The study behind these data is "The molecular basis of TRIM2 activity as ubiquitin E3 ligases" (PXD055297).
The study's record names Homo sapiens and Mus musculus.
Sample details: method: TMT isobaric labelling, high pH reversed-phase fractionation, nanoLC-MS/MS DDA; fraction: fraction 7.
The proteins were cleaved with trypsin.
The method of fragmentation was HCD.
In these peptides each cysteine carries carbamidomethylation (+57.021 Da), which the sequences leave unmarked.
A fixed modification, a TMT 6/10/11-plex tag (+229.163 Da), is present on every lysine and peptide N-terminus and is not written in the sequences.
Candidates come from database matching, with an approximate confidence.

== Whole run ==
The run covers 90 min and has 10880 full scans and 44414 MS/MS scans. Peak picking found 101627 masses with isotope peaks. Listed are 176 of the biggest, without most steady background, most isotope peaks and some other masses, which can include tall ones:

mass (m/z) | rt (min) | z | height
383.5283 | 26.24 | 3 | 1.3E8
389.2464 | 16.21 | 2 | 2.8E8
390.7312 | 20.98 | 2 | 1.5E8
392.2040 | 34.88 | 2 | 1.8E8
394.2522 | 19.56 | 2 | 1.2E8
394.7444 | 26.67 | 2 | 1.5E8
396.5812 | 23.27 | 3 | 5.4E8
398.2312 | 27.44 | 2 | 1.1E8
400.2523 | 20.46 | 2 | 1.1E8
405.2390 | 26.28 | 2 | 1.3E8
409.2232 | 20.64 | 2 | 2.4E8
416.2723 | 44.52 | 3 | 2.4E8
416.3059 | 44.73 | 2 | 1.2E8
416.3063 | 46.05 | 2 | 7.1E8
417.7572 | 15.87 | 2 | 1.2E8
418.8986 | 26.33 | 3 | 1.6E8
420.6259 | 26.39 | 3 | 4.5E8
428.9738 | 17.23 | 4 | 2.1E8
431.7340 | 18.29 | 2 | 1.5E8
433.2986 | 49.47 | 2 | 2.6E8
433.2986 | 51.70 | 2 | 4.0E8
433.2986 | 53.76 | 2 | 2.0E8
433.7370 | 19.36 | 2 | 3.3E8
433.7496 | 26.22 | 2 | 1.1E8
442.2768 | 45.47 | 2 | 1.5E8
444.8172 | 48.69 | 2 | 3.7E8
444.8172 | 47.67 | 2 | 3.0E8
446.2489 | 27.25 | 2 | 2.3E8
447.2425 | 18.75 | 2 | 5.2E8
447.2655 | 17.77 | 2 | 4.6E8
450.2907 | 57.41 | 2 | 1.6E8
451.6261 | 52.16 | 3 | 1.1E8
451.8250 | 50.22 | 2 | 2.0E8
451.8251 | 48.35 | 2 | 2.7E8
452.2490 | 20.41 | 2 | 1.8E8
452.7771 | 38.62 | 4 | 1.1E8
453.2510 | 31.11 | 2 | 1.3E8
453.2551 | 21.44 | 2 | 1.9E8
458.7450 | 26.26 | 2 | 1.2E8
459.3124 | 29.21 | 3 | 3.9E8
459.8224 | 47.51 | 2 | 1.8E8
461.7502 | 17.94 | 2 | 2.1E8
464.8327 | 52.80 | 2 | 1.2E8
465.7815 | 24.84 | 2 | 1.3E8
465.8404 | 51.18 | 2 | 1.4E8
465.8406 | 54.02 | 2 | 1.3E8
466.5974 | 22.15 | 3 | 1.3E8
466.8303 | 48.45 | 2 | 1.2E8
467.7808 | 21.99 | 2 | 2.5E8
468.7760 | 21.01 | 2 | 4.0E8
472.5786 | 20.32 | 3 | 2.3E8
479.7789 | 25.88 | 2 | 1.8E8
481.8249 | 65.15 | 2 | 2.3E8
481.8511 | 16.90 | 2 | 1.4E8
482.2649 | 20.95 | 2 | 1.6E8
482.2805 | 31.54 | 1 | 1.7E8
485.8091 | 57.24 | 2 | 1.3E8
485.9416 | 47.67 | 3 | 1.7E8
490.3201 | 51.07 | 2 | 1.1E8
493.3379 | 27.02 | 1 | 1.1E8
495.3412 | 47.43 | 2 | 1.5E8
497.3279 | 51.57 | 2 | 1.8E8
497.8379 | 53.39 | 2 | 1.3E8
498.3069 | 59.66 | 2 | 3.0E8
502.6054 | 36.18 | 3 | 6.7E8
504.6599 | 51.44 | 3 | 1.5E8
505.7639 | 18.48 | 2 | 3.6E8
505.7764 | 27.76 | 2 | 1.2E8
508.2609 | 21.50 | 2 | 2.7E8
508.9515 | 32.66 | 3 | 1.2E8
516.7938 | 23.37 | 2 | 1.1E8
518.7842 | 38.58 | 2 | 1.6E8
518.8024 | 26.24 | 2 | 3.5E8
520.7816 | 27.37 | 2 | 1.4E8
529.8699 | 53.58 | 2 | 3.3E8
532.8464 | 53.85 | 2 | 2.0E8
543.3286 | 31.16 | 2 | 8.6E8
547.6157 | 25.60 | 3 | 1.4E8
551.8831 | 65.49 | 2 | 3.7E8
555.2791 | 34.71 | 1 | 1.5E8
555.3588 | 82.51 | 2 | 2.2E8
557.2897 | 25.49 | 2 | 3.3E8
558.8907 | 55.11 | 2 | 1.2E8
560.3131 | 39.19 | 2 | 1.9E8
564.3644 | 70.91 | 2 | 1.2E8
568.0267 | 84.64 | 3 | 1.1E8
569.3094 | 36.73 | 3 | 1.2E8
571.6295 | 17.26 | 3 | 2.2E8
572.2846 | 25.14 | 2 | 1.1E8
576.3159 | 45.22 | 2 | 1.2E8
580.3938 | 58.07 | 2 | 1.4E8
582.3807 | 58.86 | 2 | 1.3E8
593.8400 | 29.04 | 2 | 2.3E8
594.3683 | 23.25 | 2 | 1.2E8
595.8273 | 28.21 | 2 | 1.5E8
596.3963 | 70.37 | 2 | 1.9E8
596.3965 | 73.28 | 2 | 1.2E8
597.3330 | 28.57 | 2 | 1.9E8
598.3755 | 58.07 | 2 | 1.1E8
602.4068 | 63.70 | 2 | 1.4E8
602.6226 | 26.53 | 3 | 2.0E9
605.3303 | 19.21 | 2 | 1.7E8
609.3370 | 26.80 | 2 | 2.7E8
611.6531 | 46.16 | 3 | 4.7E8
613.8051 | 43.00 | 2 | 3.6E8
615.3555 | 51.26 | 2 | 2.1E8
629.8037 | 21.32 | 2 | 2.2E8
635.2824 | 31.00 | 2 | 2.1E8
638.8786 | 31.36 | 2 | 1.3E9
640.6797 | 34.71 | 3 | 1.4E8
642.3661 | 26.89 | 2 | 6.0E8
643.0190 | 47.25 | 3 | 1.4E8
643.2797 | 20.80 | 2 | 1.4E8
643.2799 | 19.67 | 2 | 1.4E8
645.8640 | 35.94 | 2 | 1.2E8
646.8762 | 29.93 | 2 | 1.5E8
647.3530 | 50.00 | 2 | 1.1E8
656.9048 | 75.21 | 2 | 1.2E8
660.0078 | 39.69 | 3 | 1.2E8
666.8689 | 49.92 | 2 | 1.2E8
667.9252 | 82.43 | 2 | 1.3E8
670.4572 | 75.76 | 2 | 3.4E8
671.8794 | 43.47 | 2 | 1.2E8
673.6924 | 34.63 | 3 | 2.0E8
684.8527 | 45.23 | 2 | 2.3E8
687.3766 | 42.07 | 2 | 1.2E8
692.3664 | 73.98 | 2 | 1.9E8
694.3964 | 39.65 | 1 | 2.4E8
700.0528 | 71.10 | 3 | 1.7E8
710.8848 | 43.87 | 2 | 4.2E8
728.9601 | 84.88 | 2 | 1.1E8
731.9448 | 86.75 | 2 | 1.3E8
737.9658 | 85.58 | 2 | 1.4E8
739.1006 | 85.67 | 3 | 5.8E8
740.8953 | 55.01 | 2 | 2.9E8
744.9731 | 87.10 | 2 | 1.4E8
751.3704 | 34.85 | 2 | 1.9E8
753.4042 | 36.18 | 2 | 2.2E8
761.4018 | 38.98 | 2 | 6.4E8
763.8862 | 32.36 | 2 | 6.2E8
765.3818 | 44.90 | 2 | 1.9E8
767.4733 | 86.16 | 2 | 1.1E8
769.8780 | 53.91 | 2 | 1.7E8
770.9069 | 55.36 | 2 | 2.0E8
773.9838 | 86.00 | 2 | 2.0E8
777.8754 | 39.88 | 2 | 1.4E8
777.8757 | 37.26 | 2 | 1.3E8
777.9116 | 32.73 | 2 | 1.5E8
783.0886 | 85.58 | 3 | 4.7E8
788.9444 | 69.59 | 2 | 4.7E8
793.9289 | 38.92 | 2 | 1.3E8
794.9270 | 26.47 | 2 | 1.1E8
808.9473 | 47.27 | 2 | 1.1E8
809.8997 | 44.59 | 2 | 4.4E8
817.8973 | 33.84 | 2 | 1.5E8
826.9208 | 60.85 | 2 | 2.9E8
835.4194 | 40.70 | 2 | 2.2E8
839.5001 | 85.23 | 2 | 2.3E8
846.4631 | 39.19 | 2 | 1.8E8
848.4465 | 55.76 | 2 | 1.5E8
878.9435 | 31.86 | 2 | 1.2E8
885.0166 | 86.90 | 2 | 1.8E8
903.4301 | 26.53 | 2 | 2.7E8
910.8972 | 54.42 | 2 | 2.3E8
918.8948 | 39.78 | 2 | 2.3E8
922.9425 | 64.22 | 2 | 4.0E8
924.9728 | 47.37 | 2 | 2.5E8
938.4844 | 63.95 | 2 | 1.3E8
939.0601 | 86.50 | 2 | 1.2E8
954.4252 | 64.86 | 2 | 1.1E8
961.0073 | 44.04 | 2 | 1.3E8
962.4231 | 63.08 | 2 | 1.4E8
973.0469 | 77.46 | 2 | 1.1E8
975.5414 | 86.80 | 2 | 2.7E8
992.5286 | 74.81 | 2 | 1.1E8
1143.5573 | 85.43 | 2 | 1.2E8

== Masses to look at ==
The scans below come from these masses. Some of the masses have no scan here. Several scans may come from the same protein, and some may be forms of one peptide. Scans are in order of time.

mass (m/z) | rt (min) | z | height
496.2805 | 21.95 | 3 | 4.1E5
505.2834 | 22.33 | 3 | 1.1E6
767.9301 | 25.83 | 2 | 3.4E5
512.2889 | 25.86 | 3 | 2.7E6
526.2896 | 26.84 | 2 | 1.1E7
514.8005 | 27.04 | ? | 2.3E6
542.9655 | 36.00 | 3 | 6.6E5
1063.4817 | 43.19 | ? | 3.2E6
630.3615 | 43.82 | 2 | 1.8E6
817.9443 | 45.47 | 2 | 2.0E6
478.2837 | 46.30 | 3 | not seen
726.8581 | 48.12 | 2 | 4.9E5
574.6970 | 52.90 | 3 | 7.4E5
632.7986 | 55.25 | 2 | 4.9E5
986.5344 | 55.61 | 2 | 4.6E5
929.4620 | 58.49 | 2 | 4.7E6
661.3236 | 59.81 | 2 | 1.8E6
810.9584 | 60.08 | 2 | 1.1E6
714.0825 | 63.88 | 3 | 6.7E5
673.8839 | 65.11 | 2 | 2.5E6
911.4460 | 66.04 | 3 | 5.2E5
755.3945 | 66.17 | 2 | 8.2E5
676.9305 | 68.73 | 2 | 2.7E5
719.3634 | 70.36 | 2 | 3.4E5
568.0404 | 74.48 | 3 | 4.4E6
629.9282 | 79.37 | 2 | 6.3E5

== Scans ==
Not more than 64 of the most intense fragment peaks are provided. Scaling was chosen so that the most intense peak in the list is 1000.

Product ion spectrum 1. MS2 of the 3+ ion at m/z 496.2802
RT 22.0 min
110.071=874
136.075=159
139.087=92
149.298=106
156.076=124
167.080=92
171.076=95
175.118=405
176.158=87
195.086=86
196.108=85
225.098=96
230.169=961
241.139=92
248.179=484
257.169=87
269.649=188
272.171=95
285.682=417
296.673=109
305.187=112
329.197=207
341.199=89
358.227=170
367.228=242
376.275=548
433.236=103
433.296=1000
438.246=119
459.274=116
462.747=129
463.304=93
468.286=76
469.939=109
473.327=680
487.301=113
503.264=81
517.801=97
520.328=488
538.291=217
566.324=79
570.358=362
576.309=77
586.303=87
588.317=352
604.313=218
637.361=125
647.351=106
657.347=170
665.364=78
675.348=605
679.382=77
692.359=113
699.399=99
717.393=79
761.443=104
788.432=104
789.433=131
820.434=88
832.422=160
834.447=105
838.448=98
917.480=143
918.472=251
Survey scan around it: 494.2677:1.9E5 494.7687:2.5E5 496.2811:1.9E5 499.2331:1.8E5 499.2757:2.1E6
Assignments:
| m/z | ion |
|---|---|
| 110.071 | imm H |
| 230.169 | cleaved tag |
| 285.682 | y3^2+ |
| 341.199 | y4-H2O^2+ |
| 358.227 | b1 |
| 376.275 | y1 |
| 433.296 | y2 |
| 459.274 | b2 |
| 570.358 | y3 |
| 588.317 | b3 |
| 647.351 | a4 |
| 675.348 | b4 |
| 699.399 | y4 |
| 788.432 | b5 |
| 917.480 | b6 |
Proposed sequence: QTESIEHGK (99%)
From: Protein piccolo (Pclo, Q9QYX7)

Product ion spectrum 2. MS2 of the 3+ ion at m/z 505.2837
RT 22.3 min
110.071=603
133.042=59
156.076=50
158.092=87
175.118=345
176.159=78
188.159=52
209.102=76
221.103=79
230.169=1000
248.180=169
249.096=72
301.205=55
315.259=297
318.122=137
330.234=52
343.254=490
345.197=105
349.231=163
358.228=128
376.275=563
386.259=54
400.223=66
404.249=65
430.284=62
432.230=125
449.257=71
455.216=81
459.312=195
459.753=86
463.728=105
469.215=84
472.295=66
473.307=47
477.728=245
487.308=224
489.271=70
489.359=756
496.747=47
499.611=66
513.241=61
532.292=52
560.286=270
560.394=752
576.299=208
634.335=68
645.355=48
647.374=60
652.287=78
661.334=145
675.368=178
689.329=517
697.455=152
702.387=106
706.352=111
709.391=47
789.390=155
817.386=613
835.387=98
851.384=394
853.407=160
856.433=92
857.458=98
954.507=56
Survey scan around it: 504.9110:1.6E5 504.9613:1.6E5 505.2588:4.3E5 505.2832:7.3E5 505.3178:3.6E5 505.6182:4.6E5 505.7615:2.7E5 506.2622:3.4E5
Assignments:
| m/z | ion |
|---|---|
| 110.071 | imm H |
| 209.102 | int. HA |
| 230.169 | cleaved tag |
| 345.197 | b1 |
| 349.231 | y4^2+ |
| 376.275 | y1 |
| 432.230 | b2 |
| 469.215 | b6-NH3^2+ |
| 477.728 | b6^2+ |
| 489.359 | y2 |
| 499.611 | prec-NH3^3+ |
| 513.241 | b7^2+ |
| 532.292 | a3 |
| 560.286 | b3 |
| 560.394 | y3 |
| 661.334 | a4 |
| 689.329 | b4 |
| 697.455 | y4 |
| 789.390 | a5 |
| 817.386 | b5 |
Proposed sequence: DSQEQHALK (99%)
From: Ubiquitin carboxyl-terminal hydrolase 16 (Usp16, Q99LG0)

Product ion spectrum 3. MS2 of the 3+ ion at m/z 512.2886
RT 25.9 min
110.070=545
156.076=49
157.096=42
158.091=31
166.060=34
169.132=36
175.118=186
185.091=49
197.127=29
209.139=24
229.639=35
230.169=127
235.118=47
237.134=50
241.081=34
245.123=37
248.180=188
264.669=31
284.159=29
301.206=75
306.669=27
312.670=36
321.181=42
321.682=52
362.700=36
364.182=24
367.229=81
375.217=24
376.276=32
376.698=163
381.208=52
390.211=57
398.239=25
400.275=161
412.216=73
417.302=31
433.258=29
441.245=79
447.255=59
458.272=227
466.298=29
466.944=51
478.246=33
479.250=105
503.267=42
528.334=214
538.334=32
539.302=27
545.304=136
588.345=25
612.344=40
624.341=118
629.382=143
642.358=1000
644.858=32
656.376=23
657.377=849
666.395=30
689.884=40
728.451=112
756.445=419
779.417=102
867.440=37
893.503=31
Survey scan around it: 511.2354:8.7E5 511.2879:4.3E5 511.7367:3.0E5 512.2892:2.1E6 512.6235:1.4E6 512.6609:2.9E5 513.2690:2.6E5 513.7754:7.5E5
Assignments:
| m/z | ion |
|---|---|
| 110.070 | imm H |
| 157.096 | int. PS-CO |
| 158.091 | y1-NH3 |
| 169.132 | int. PV-CO |
| 175.118 | y1 |
| 185.091 | int. PS |
| 197.127 | int. PV |
| 209.139 | int. VH-CO |
| 229.639 | y4^2+ |
| 230.169 | cleaved tag |
| 235.118 | int. HP |
| 237.134 | int. VH |
| 245.123 | y2-NH3 |
| 284.159 | int. SPV |
| 301.206 | b1 |
| 321.682 | y6^2+ |
| 381.208 | y7-H2O^2+ |
| 390.211 | y7^2+ |
| 400.275 | b2 |
| 441.245 | y4-NH3 |
| 447.255 | b6^2+ |
| 458.272 | y4 |
| 528.334 | b3 |
| 539.302 | b8^2+ |
| 545.304 | y5 |
| 624.341 | y6-H2O |
| 629.382 | a4 |
| 642.358 | y6 |
| 657.377 | b4 |
| 728.451 | a5 |
| 756.445 | b5 |
| 779.417 | y7 |
| 893.503 | b6 |
Proposed sequence: AVQEVHPSPVSR (99%)
From: Krueppel-like factor 12 (Klf12, O35738)

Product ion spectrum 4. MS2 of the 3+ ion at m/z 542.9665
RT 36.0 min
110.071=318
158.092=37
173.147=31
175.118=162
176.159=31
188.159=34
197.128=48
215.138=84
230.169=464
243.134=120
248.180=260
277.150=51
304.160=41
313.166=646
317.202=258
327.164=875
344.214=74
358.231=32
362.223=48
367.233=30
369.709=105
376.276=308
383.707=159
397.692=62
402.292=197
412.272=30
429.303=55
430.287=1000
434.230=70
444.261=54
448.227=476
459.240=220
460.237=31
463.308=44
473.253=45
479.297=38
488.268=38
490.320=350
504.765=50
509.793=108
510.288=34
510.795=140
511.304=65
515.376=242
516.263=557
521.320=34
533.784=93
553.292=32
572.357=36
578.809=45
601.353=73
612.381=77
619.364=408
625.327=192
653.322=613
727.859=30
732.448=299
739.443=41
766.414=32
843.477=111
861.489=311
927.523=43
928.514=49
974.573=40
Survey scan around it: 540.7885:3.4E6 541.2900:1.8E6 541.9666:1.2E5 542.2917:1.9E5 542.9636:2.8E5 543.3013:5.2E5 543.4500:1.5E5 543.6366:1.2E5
Assignments:
| m/z | ion |
|---|---|
| 110.071 | imm H |
| 215.138 | int. IE-CO |
| 230.169 | cleaved tag |
| 243.134 | int. IE |
| 327.164 | b4^2+ |
| 344.214 | b1 |
| 376.276 | y1 |
| 383.707 | b5^2+ |
| 448.227 | b6^2+ |
| 459.240 | b2 |
| 488.268 | a3 |
| 490.320 | y2 |
| 504.765 | b7^2+ |
| 516.263 | b3 |
| 601.353 | y3-H2O |
| 619.364 | y3 |
| 625.327 | a4 |
| 653.322 | b4 |
| 732.448 | y4 |
| 766.414 | b5 |
| 843.477 | y5-H2O |
| 861.489 | y5 |
| 974.573 | y6 |
Proposed sequence: NN(+0.98)GHIELENK (99%)
From: Ubiquitin carboxyl-terminal hydrolase 16 (Usp16, Q99LG0)

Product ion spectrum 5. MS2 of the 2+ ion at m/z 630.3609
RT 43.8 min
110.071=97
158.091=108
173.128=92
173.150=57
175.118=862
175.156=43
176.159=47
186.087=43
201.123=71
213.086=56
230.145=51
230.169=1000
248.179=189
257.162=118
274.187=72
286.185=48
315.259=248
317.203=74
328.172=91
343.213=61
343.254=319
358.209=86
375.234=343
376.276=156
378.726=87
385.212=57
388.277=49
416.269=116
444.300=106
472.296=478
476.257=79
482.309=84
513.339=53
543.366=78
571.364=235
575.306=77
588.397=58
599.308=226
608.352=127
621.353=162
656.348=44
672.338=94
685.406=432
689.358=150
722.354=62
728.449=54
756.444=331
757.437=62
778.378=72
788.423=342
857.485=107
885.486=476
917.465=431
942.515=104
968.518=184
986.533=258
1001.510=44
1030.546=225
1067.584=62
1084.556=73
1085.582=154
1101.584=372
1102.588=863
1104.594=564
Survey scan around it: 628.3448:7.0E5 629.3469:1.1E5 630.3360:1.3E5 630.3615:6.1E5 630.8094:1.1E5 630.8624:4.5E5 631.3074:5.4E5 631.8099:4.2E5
Assignments:
| m/z | ion |
|---|---|
| 158.091 | y1-NH3 |
| 173.128 | int. TV-CO |
| 175.118 | y1 |
| 186.087 | int. NA |
| 201.123 | int. TV |
| 230.169 | cleaved tag |
| 257.162 | y2-NH3 |
| 274.187 | y2 |
| 315.259 | a1 |
| 343.254 | b1 |
| 358.209 | y3-NH3 |
| 375.234 | y3 |
| 444.300 | a2 |
| 472.296 | b2 |
| 543.366 | a3 |
| 571.364 | b3 |
| 621.353 | prec-H2O^2+ |
| 685.406 | b4 |
| 689.358 | y6 |
| 728.449 | a5 |
| 756.444 | b5 |
| 788.423 | y7 |
| 857.485 | a6 |
| 885.486 | b6 |
| 917.465 | y8 |
| 968.518 | b7-H2O |
| 986.533 | b7 |
| 1067.584 | b8-H2O |
Proposed sequence: LEVNAETVR (99%)
From: DNA-directed RNA polymerase III subunit RPC1 (POLR3A, O14802, Homo sapiens)

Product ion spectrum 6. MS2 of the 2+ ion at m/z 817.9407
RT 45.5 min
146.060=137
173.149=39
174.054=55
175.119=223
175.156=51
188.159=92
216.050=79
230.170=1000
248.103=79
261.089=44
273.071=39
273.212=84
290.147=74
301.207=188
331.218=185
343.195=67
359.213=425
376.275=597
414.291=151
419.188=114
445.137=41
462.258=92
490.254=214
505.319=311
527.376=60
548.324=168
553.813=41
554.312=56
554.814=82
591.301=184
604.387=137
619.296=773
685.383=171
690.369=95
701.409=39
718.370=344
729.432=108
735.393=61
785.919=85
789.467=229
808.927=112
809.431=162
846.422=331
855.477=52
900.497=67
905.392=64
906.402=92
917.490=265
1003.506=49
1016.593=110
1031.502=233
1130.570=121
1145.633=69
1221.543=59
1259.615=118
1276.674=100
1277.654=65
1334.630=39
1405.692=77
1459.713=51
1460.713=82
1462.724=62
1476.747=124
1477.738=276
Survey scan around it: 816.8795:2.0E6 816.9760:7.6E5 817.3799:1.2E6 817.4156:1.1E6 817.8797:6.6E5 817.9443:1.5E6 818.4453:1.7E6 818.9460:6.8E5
Assignments:
| m/z | ion |
|---|---|
| 230.170 | cleaved tag |
| 261.089 | int. ME |
| 331.218 | a1 |
| 359.213 | b1 |
| 376.275 | y1 |
| 462.258 | a2 |
| 490.254 | b2 |
| 505.319 | y2 |
| 591.301 | a3 |
| 604.387 | y3 |
| 619.296 | b3 |
| 690.369 | a4 |
| 701.409 | y4-NH3 |
| 718.370 | b4 |
| 789.467 | y5 |
| 809.431 | prec-NH3^2+ |
| 846.422 | b5 |
| 900.497 | y6-NH3 |
| 1003.506 | a7 |
| 1016.593 | y7 |
| 1031.502 | b7 |
| 1130.570 | b8 |
| 1145.633 | y8 |
| 1259.615 | b9 |
| 1276.674 | y9 |
Proposed sequence: EMEVQANVEK (99%)
From: Plexin-A1 (Plxna1, P70206)

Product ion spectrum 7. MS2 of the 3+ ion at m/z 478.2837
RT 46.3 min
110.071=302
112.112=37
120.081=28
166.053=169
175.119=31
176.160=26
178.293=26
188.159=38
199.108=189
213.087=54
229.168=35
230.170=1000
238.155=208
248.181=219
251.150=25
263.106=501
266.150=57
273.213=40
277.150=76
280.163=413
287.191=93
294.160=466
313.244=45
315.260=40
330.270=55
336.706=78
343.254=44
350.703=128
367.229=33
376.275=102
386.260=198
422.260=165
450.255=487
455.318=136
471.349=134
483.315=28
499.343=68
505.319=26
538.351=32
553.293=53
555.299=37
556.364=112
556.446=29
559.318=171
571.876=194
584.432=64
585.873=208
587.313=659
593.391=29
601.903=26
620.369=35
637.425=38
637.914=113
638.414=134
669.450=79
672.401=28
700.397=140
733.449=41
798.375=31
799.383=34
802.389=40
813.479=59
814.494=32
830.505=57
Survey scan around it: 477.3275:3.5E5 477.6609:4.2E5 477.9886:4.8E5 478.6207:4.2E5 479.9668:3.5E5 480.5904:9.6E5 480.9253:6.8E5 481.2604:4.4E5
Assignments:
| m/z | ion |
|---|---|
| 110.071 | imm H |
| 166.053 | y1 |
| 199.108 | y2-CH4SO |
| 230.170 | cleaved tag |
| 251.150 | int. HL |
| 263.106 | y2 |
| 287.191 | b1 |
| 294.160 | b3^2+ |
| 350.703 | b4^2+ |
| 367.229 | y4^2+ |
| 422.260 | a2 |
| 450.255 | b2 |
| 455.318 | int. KP |
| 471.349 | int. LK |
| 556.364 | y3-CH4SO |
| 559.318 | a3 |
| 584.432 | int. LLK |
| 585.873 | b6^2+ |
| 587.313 | b3 |
| 620.369 | y3 |
| 669.450 | y4-CH4SO |
| 672.401 | a4 |
| 700.397 | b4 |
| 733.449 | y4 |
| 813.479 | b5 |
Proposed sequence: GYHLLKPM(+15.99) (99%)
From: Synaptic vesicle membrane protein VAT-1 homolog (Vat1, Q62465)

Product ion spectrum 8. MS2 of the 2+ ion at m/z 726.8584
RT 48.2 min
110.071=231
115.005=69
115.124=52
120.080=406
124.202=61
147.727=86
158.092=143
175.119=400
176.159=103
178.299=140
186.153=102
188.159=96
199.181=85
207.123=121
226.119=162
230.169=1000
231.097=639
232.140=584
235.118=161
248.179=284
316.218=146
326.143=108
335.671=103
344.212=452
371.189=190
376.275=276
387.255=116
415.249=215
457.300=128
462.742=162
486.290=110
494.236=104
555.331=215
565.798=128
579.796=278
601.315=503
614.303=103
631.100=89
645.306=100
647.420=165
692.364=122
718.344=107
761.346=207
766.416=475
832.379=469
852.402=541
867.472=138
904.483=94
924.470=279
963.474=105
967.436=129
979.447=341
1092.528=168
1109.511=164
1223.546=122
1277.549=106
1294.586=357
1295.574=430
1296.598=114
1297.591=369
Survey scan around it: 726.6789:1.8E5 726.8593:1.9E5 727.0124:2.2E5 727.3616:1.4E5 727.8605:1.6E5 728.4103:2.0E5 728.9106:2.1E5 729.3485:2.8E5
Assignments:
| m/z | ion |
|---|---|
| 120.080 | imm F |
| 158.092 | y1-NH3 |
| 175.119 | y1 |
| 230.169 | cleaved tag |
| 232.140 | y2 |
| 316.218 | a1 |
| 344.212 | b1 |
| 387.255 | a2 |
| 415.249 | b2 |
| 486.290 | b3 |
| 601.315 | b4 |
| 692.364 | y6 |
| 718.344 | prec-NH3^2+ |
| 761.346 | b5 |
| 832.379 | b6 |
| 852.402 | y7 |
| 967.436 | y8 |
| 979.447 | b7 |
| 1092.528 | b8 |
| 1109.511 | y10 |
Proposed sequence: NAADCAFLEGR (99%)
From: Plexin-A1 (Plxna1, P70206)

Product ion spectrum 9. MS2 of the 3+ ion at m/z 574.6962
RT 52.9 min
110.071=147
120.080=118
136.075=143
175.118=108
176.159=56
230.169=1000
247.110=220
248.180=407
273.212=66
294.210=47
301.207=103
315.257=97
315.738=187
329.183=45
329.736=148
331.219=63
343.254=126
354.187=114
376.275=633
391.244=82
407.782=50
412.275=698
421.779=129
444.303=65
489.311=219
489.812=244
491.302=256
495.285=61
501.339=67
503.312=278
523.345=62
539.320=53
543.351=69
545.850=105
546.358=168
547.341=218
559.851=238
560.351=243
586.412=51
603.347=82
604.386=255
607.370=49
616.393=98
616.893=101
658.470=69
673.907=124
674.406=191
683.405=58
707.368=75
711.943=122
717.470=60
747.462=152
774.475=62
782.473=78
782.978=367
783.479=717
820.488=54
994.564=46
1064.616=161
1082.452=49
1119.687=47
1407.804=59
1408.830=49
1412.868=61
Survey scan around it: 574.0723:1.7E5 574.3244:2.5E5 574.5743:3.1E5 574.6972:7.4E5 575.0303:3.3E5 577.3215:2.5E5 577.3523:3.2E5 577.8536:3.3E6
Assignments:
| m/z | ion |
|---|---|
| 136.075 | imm Y |
| 230.169 | cleaved tag |
| 273.212 | a1 |
| 301.207 | b1 |
| 329.736 | b2^2+ |
| 376.275 | y1 |
| 421.779 | b4^2+ |
| 491.302 | y2 |
| 503.312 | b5^2+ |
| 559.851 | b6^2+ |
| 560.351 | b6^2+ M+1 |
| 604.386 | y3 |
| 616.393 | b7^2+ |
| 616.893 | b7^2+ M+1 |
| 658.470 | b2 |
| 673.907 | b8^2+ |
| 674.406 | b8^2+ M+1 |
| 717.470 | y4 |
| 1064.616 | y7 |
Proposed sequence: AKPSYLIDK (99%)
From: Nck-associated protein 1 (Nckap1, P28660)

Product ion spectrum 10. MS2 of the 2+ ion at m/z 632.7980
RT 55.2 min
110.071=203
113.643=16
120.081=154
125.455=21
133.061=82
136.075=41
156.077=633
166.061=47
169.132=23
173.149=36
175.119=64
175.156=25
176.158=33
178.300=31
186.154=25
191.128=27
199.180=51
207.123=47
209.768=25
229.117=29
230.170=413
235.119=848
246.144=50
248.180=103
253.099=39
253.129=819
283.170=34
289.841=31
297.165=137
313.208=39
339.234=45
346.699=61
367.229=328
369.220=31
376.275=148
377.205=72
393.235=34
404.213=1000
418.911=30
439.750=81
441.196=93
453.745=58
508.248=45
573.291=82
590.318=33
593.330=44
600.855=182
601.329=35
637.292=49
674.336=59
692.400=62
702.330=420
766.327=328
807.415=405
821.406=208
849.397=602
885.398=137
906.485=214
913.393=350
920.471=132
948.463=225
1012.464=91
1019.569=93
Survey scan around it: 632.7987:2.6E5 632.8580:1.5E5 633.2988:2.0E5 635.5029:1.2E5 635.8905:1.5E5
Assignments:
| m/z | ion |
|---|---|
| 110.071 | imm H |
| 120.081 | imm F |
| 156.077 | y1 |
| 230.170 | cleaved tag |
| 235.119 | y2-H2O |
| 253.129 | y2 |
| 377.205 | b1 |
| 508.248 | b2 |
| 573.291 | b3-CH4SO |
| 637.292 | b3 |
| 702.330 | b4-CH4SO |
| 766.327 | b4 |
| 849.397 | b5-CH4SO |
| 885.398 | a5 |
| 913.393 | b5 |
| 948.463 | b6-CH4SO |
| 1012.464 | b6 |
Proposed sequence: M(+15.99)MEEFVPH (95%)
From: Nck-associated protein 1 (Nckap1, P28660)

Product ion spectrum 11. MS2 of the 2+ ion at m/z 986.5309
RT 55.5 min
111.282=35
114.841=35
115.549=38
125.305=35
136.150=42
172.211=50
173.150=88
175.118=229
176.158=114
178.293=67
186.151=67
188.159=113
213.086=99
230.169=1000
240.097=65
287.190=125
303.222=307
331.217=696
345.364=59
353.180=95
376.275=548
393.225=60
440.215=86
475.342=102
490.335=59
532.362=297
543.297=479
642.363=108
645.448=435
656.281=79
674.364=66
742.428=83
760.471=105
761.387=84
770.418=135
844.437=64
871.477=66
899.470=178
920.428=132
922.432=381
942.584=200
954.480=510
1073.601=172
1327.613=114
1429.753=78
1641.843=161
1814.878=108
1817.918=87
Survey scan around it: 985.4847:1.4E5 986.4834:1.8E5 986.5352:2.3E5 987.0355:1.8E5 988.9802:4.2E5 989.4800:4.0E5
Assignments:
| m/z | ion |
|---|---|
| 213.086 | int. PD |
| 230.169 | cleaved tag |
| 303.222 | a1 |
| 331.217 | b1 |
| 376.275 | y1 |
| 440.215 | int. PDVQ |
| 475.342 | y2 |
| 532.362 | y3 |
| 543.297 | b3 |
| 642.363 | b4 |
| 645.448 | y4 |
| 656.281 | int. PDVQES |
| 742.428 | a5 |
| 760.471 | y5 |
| 770.418 | b5 |
| 899.470 | b6 |
| 1073.601 | y8 |
| 1327.613 | b10 |
| 1429.753 | y11 |
| 1641.843 | y13 |
Proposed sequence: TPDVQESPEDLGVK (99%)
From: Ubiquitin carboxyl-terminal hydrolase 16 (Usp16, Q99LG0)

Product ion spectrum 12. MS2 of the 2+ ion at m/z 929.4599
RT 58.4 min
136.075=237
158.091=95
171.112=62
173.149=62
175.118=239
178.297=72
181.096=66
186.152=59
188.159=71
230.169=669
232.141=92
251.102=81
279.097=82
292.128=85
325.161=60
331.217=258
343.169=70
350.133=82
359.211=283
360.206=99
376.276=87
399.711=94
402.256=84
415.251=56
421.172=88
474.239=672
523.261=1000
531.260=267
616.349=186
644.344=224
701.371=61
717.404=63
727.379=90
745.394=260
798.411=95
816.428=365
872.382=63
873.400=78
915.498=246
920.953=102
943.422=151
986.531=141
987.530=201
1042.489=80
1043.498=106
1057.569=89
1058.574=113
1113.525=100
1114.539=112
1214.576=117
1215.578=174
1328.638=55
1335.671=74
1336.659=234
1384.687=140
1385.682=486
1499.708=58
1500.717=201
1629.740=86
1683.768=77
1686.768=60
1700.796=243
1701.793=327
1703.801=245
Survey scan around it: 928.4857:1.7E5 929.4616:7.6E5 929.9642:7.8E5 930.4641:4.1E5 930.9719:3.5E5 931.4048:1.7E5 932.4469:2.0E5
Assignments:
| m/z | ion |
|---|---|
| 136.075 | imm Y |
| 158.091 | y1-NH3 |
| 171.112 | int. GL |
| 175.118 | y1 |
| 230.169 | cleaved tag |
| 232.141 | y2 |
| 251.102 | int. YD-CO |
| 279.097 | int. YD |
| 292.128 | int. YQ |
| 331.217 | a1 |
| 343.169 | y3-NH3 |
| 350.133 | int. AYD |
| 359.211 | b1 |
| 421.172 | int. AAYD |
| 474.239 | b2 |
| 523.261 | y4 |
| 531.260 | b3 |
| 616.349 | a4 |
| 644.344 | b4 |
| 727.379 | b5-H2O |
| 745.394 | b5 |
| 798.411 | b6-H2O |
| 816.428 | b6 |
| 872.382 | y7 |
| 915.498 | b7 |
| 920.953 | prec-NH3^2+ |
| 943.422 | y8 |
| 986.531 | b8 |
| 1042.489 | y9 |
| 1057.569 | b9 |
| 1058.574 | b9 M+1 |
| 1113.525 | y10 |
| 1214.576 | y11 |
| 1215.578 | y11 M+1 |
| 1335.671 | b11 |
| 1384.687 | y13 |
| 1499.708 | y14 |
Proposed sequence: EDGLTAVAAYDYQGR (99%)
From: Plexin-A1 (Plxna1, P70206)

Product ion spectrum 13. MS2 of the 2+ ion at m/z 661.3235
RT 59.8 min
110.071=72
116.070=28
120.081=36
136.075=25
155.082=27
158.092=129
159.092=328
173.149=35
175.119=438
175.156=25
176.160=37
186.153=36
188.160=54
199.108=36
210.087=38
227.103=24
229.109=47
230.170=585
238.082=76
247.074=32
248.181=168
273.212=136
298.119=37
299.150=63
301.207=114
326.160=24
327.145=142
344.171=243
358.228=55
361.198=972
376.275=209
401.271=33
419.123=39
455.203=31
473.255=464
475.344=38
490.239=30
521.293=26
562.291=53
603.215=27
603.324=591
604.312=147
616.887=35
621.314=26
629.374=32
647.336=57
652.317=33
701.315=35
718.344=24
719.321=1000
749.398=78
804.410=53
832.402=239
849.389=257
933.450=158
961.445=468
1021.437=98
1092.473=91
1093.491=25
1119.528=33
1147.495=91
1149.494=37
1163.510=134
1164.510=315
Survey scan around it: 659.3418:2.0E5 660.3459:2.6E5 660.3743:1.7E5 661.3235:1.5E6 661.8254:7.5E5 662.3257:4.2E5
Assignments:
| m/z | ion |
|---|---|
| 158.092 | y1-NH3 |
| 159.092 | imm W |
| 175.119 | y1 |
| 230.170 | cleaved tag |
| 247.074 | int. DM |
| 273.212 | a1 |
| 301.207 | b1 |
| 344.171 | y2-NH3 |
| 358.228 | b2 |
| 361.198 | y2 |
| 419.123 | int. GDMD |
| 473.255 | b3 |
| 490.239 | y3 |
| 603.324 | y4 |
| 652.317 | prec-H2O^2+ |
| 701.315 | b5-H2O |
| 718.344 | y5 |
| 719.321 | b5 |
| 804.410 | a6 |
| 832.402 | b6 |
| 849.389 | y6 |
| 933.450 | a7 |
| 961.445 | b7 |
| 1021.437 | y8 |
Proposed sequence: AGDMDLEWR (99%)
From: Plexin-A1 (Plxna1, P70206)

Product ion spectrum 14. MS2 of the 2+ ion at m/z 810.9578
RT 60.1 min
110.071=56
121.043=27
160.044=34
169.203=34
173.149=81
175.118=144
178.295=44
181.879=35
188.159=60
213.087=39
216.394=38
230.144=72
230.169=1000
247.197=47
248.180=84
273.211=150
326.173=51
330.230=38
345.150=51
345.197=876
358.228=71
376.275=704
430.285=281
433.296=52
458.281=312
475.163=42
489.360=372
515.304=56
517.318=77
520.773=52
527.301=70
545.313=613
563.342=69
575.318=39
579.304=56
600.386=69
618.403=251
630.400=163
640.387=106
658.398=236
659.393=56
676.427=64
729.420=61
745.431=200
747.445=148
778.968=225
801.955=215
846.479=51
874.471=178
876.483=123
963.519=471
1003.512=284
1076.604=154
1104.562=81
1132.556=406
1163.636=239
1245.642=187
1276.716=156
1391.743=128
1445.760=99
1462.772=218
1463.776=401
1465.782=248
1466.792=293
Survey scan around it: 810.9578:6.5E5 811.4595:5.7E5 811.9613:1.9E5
Assignments:
| m/z | ion |
|---|---|
| 230.169 | cleaved tag |
| 345.197 | b1 |
| 376.275 | y1 |
| 430.285 | a2 |
| 458.281 | b2 |
| 489.360 | y2 |
| 517.318 | a3 |
| 527.301 | b3-H2O |
| 545.313 | b3 |
| 600.386 | y3-H2O |
| 618.403 | y3 |
| 630.400 | a4 |
| 640.387 | b4-H2O |
| 658.398 | b4 |
| 745.431 | b5 |
| 747.445 | y4 |
| 801.955 | prec-H2O^2+ |
| 846.479 | a6 |
| 874.471 | b6 |
| 876.483 | y5 |
| 963.519 | y6 |
| 1003.512 | b7 |
| 1076.604 | y7 |
| 1104.562 | a8 |
| 1132.556 | b8 |
| 1163.636 | y8 |
| 1245.642 | b9 |
| 1276.716 | y9 |
Proposed sequence: DISISEEEIK (99%)
From: Protein piccolo (Pclo, Q9QYX7)

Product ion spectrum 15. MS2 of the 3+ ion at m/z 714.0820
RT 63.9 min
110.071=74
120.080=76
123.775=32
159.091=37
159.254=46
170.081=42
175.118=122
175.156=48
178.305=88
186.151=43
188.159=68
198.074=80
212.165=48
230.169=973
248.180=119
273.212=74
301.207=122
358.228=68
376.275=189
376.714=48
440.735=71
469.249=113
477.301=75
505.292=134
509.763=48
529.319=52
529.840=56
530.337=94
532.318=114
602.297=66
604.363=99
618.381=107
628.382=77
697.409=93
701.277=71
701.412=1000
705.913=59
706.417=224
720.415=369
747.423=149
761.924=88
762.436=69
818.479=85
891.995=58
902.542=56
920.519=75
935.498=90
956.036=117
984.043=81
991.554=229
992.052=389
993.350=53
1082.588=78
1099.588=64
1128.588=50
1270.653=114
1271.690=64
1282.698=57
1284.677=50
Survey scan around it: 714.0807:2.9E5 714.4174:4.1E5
Assignments:
| m/z | ion |
|---|---|
| 120.080 | imm F |
| 230.169 | cleaved tag |
| 273.212 | a1 |
| 301.207 | b1 |
| 358.228 | b2 |
| 376.275 | y1 |
| 477.301 | a3 |
| 505.292 | b3 |
| 529.840 | y6^2+ |
| 604.363 | y4 |
| 618.381 | b4 |
| 697.409 | y9^2+ |
| 701.412 | y5 |
| 720.415 | b9^2+ |
| 747.423 | b5 |
| 761.924 | y10^2+ |
| 818.479 | y11^2+ |
| 891.995 | y12^2+ |
| 920.519 | y13^2+ |
| 935.498 | b7 |
| 1082.588 | b8 |
Proposed sequence: AGFIESTFKPGGNK (99%)
From: Eukaryotic translation initiation factor 2-alpha kinase 3 (Eif2ak3, Q9Z2B5)

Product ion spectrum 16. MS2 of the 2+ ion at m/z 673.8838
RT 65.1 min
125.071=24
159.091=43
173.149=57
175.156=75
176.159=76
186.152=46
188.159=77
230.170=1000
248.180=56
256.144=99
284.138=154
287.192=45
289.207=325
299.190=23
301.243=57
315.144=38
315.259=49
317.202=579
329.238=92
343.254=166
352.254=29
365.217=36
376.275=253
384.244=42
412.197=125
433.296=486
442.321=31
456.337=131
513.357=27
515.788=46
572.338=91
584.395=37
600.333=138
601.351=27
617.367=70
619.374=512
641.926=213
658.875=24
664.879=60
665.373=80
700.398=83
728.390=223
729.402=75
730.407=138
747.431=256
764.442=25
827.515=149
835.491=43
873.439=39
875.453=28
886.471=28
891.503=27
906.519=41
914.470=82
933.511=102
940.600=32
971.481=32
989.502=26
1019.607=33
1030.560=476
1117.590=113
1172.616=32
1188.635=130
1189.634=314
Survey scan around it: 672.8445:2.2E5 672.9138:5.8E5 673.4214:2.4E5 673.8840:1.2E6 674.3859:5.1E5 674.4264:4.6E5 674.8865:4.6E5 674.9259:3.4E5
Assignments:
| m/z | ion |
|---|---|
| 159.091 | imm W |
| 230.170 | cleaved tag |
| 256.144 | int. PW-CO |
| 284.138 | int. PW |
| 289.207 | a1 |
| 315.144 | int. WQ |
| 317.202 | b1 |
| 376.275 | y1 |
| 412.197 | int. PWQ |
| 433.296 | y2 |
| 515.788 | y6^2+ |
| 572.338 | a3 |
| 600.333 | b3 |
| 619.374 | y3 |
| 664.879 | prec-H2O^2+ |
| 665.373 | prec-NH3^2+ |
| 700.398 | a4 |
| 728.390 | b4 |
| 730.407 | y4-NH3 |
| 747.431 | y4 |
| 886.471 | a5 |
| 914.470 | b5 |
| 933.511 | y5 |
| 1030.560 | y6 |
Proposed sequence: SPWQWGK (99%)
From: ADP-ribosylhydrolase ARH1 (Adprh, P54923)

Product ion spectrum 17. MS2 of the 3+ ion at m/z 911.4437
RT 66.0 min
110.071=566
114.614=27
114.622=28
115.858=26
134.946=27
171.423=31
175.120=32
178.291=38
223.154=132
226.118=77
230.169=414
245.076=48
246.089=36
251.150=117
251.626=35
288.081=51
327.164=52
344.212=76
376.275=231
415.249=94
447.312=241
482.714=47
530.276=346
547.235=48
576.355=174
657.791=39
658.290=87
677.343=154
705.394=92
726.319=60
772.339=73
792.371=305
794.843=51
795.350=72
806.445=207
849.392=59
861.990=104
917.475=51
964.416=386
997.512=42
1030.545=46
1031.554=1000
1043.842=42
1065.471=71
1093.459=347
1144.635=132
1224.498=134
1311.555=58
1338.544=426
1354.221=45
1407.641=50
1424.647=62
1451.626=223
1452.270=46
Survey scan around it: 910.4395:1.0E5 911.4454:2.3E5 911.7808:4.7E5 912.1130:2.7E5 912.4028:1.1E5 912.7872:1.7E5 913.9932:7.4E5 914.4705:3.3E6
Assignments:
| m/z | ion |
|---|---|
| 110.071 | imm H |
| 223.154 | int. LH-CO |
| 226.118 | int. PQ |
| 230.169 | cleaved tag |
| 245.076 | int. DE |
| 246.089 | int. MN |
| 251.150 | int. LH |
| 288.081 | int. DGD |
| 327.164 | int. PQT |
| 344.212 | b1 |
| 376.275 | y1 |
| 415.249 | b2 |
| 447.312 | y2 |
| 530.276 | b3 |
| 576.355 | y3 |
| 677.343 | b4 |
| 705.394 | y4 |
| 792.371 | b5 |
| 794.843 | b12^2+ |
| 795.350 | b12^2+ M+1 |
| 806.445 | y5 |
| 849.392 | b6 |
| 917.475 | y6-NH3 |
| 964.416 | b7 |
| 1031.554 | y7 |
| 1065.471 | a8 |
| 1093.459 | b8 |
| 1144.635 | y8 |
| 1224.498 | b9 |
| 1338.544 | b10 |
| 1451.626 | b11 |
Proposed sequence: NADFDGDEMNLHLPQTEEAK (99%)
From: DNA-directed RNA polymerase III subunit RPC1 (POLR3A, O14802, Homo sapiens)

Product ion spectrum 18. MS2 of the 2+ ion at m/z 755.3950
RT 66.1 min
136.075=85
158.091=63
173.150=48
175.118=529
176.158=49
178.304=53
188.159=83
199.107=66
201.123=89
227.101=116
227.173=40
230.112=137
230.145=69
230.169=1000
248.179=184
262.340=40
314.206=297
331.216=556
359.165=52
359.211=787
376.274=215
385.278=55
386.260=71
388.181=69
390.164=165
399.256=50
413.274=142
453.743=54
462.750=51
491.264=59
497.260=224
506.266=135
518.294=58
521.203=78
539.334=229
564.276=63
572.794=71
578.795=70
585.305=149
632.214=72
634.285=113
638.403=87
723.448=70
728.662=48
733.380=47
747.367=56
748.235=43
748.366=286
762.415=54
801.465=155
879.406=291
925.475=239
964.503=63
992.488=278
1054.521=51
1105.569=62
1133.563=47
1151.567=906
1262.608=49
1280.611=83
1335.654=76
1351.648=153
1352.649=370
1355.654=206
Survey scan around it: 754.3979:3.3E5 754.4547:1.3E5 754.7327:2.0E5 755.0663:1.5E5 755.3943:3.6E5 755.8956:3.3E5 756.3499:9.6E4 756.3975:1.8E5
Assignments:
| m/z | ion |
|---|---|
| 136.075 | imm Y |
| 158.091 | y1-NH3 |
| 175.118 | y1 |
| 199.107 | int. PE-CO |
| 227.101 | int. PE |
| 227.173 | int. LL |
| 230.169 | cleaved tag |
| 331.216 | a1 |
| 359.211 | b1 |
| 388.181 | y3-NH3 |
| 390.164 | int. PEY |
| 518.294 | y4 |
| 521.203 | int. PEYM |
| 585.305 | b3 |
| 634.285 | int. PEYML |
| 747.367 | int. PEYMLL |
| 748.366 | b4 |
| 762.415 | y6 |
| 879.406 | b5 |
| 925.475 | y7 |
| 992.488 | b6 |
| 1054.521 | y8 |
| 1105.569 | b7 |
| 1133.563 | y9-H2O |
| 1151.567 | y9 |
| 1335.654 | b9 |
Proposed sequence: EPEYMLLTER (99%)
From: Double-stranded RNA-binding protein Staufen homolog 1 (Stau1, Q9Z108)

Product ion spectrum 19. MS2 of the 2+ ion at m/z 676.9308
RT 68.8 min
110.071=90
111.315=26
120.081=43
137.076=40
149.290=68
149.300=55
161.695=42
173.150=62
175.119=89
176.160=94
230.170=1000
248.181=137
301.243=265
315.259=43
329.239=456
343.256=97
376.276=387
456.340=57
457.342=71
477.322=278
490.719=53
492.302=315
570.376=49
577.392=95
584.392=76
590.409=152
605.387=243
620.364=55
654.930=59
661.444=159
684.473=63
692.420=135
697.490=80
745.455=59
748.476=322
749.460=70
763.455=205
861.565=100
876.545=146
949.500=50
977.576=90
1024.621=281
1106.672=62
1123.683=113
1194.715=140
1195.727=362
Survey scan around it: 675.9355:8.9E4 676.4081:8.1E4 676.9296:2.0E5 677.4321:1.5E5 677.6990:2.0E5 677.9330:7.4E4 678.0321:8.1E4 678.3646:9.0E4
Assignments:
| m/z | ion |
|---|---|
| 230.170 | cleaved tag |
| 301.243 | a1 |
| 329.239 | b1 |
| 376.276 | y1 |
| 477.322 | y2 |
| 492.302 | b2 |
| 577.392 | a3 |
| 590.409 | y3 |
| 605.387 | b3 |
| 661.444 | y4 |
| 692.420 | b4 |
| 748.476 | y5 |
| 763.455 | b5 |
| 861.565 | y6 |
| 876.545 | b6 |
| 977.576 | b7 |
| 1024.621 | y7 |
Proposed sequence: VYLSAITK (99%)
From: WASH complex subunit 5 (Washc5, Q8C2E7)

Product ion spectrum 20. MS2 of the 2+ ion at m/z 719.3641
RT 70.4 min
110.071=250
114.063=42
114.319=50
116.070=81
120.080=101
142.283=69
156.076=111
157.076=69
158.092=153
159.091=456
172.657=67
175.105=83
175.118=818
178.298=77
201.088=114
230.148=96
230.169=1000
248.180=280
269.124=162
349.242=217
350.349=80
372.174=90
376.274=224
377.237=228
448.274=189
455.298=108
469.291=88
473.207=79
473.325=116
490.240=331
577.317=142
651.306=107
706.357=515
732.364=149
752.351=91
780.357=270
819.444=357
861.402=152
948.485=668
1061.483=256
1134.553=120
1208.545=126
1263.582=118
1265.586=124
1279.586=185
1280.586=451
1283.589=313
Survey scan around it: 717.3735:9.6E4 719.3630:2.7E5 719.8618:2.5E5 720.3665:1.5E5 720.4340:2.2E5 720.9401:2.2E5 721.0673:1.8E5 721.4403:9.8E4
Assignments:
| m/z | ion |
|---|---|
| 120.080 | imm F |
| 158.092 | y1-NH3 |
| 159.091 | imm W |
| 175.118 | y1 |
| 201.088 | int. AE |
| 230.169 | cleaved tag |
| 349.242 | a1 |
| 372.174 | int. EEL |
| 377.237 | b1 |
| 448.274 | b2 |
| 473.207 | y3-NH3 |
| 490.240 | y3 |
| 577.317 | b3 |
| 706.357 | b4 |
| 732.364 | y5 |
| 819.444 | b5 |
| 861.402 | y6 |
| 948.485 | b6 |
| 1061.483 | y8 |
| 1134.553 | b7 |
Proposed sequence: FAEELEWER (99%)
From: Protein piccolo (Pclo, Q9QYX7)

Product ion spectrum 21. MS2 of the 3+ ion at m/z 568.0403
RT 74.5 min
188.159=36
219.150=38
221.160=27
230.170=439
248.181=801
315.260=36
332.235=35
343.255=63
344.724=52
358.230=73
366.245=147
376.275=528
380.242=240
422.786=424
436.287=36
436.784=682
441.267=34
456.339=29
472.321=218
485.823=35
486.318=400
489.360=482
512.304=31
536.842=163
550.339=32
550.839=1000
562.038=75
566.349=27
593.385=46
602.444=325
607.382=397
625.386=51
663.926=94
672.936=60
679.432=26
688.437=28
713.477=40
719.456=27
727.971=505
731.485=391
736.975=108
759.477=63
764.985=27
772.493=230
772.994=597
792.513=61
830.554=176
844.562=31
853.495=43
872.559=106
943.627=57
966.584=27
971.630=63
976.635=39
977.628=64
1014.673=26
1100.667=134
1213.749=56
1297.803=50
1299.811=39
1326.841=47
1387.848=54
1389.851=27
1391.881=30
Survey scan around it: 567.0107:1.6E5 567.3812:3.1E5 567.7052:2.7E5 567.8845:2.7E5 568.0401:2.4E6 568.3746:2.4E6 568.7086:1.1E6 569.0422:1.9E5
Assignments:
| m/z | ion |
|---|---|
| 230.170 | cleaved tag |
| 366.245 | y4^2+ |
| 376.275 | y1 |
| 436.784 | b4^2+ |
| 486.318 | b5^2+ |
| 489.360 | y2 |
| 550.839 | b6^2+ |
| 562.038 | prec-H2O^3+ |
| 602.444 | y3 |
| 607.382 | b7^2+ |
| 663.926 | b8^2+ |
| 713.477 | y4-H2O |
| 731.485 | y4 |
| 830.554 | y5 |
| 844.562 | a4 |
| 872.559 | b4 |
| 971.630 | b5 |
| 1100.667 | b6 |
| 1213.749 | b7 |
| 1326.841 | b8 |
Proposed sequence: VDAKVEIIK (99%)
From: Protein piccolo (Pclo, Q9QYX7)

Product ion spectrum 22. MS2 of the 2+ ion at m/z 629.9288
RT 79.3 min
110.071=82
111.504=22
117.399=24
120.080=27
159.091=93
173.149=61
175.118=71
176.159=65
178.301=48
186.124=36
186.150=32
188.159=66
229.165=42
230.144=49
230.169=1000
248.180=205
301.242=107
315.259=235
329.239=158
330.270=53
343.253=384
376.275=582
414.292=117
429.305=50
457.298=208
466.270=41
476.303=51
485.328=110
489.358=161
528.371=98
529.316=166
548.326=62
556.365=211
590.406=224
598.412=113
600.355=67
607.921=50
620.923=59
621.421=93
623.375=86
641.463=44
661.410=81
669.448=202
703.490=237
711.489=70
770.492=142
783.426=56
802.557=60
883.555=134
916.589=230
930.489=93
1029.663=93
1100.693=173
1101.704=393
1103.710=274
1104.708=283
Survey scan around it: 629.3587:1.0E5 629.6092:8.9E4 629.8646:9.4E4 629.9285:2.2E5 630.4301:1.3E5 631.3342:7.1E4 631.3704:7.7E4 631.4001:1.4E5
Assignments:
| m/z | ion |
|---|---|
| 230.169 | cleaved tag |
| 315.259 | a1 |
| 343.253 | b1 |
| 376.275 | y1 |
| 429.305 | a2 |
| 457.298 | b2 |
| 489.358 | y2 |
| 528.371 | a3 |
| 556.365 | b3 |
| 590.406 | y3 |
| 620.923 | prec-H2O^2+ |
| 669.448 | b4 |
| 703.490 | y4 |
| 770.492 | b5 |
| 802.557 | y5 |
Proposed sequence: LNVLTLK (99%)
From: PTB-containing, cubilin and LRP1-interacting protein (Pid1, Q3UBG2)

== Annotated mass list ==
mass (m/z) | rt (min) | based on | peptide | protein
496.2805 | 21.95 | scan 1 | QTESIEHGK | Pclo
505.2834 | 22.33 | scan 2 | DSQEQHALK | Usp16
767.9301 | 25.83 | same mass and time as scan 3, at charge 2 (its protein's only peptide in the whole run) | AVQEVHPSPVSR | Klf12 (rests on one peptide)
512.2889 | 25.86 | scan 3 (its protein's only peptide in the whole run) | AVQEVHPSPVSR | Klf12 (rests on one peptide)
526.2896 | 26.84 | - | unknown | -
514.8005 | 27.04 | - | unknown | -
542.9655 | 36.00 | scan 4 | NN(+0.98)GHIELENK | Usp16
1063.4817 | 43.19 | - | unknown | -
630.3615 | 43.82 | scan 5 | LEVNAETVR | POLR3A
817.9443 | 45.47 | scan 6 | EMEVQANVEK | Plxna1
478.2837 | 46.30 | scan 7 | GYHLLKPM(+15.99) | Vat1
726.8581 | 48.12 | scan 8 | NAADCAFLEGR | Plxna1
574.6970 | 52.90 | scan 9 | AKPSYLIDK | Nckap1
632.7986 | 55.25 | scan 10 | M(+15.99)MEEFVPH | Nckap1
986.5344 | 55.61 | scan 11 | TPDVQESPEDLGVK | Usp16
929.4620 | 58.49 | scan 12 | EDGLTAVAAYDYQGR | Plxna1
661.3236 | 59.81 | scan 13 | AGDMDLEWR | Plxna1
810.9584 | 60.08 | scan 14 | DISISEEEIK | Pclo
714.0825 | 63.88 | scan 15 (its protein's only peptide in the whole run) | AGFIESTFKPGGNK | Eif2ak3 (rests on one peptide)
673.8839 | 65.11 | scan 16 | SPWQWGK | Adprh
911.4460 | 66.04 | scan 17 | NADFDGDEMNLHLPQTEEAK | POLR3A
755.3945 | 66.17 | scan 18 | EPEYMLLTER | Stau1
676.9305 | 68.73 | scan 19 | VYLSAITK | Washc5
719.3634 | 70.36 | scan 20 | FAEELEWER | Pclo
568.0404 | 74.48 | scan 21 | VDAKVEIIK | Pclo
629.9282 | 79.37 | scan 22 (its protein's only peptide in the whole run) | LNVLTLK | Pid1 (rests on one peptide)

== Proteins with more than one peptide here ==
- Scans 1, 14, 20 and 21: 4 peptides of Protein piccolo (Pclo, Q9QYX7). These scans cover residues 1396-1405, 3160-3168, 3472-3480 and 4756-4764 of its 5068 residues.
- Scans 2, 4 and 11: 3 peptides of Ubiquitin carboxyl-terminal hydrolase 16 (Usp16, Q99LG0). These scans cover residues 84-92, 152-161 and 525-538 of its 825 residues.
- Scans 5 and 17: 2 peptides of DNA-directed RNA polymerase III subunit RPC1 (POLR3A, O14802, Homo sapiens). These scans cover residues 497-516 and 1142-1150 of its 1390 residues.
- Scans 6, 8, 12 and 13: 4 peptides of Plexin-A1 (Plxna1, P70206). These scans cover residues 429-443, 687-697, 1342-1351 and 1549-1557 of its 1894 residues.
- Scans 9 and 10: 2 peptides of Nck-associated protein 1 (Nckap1, P28660). These scans cover residues 43-51 and 192-199 of its 1128 residues.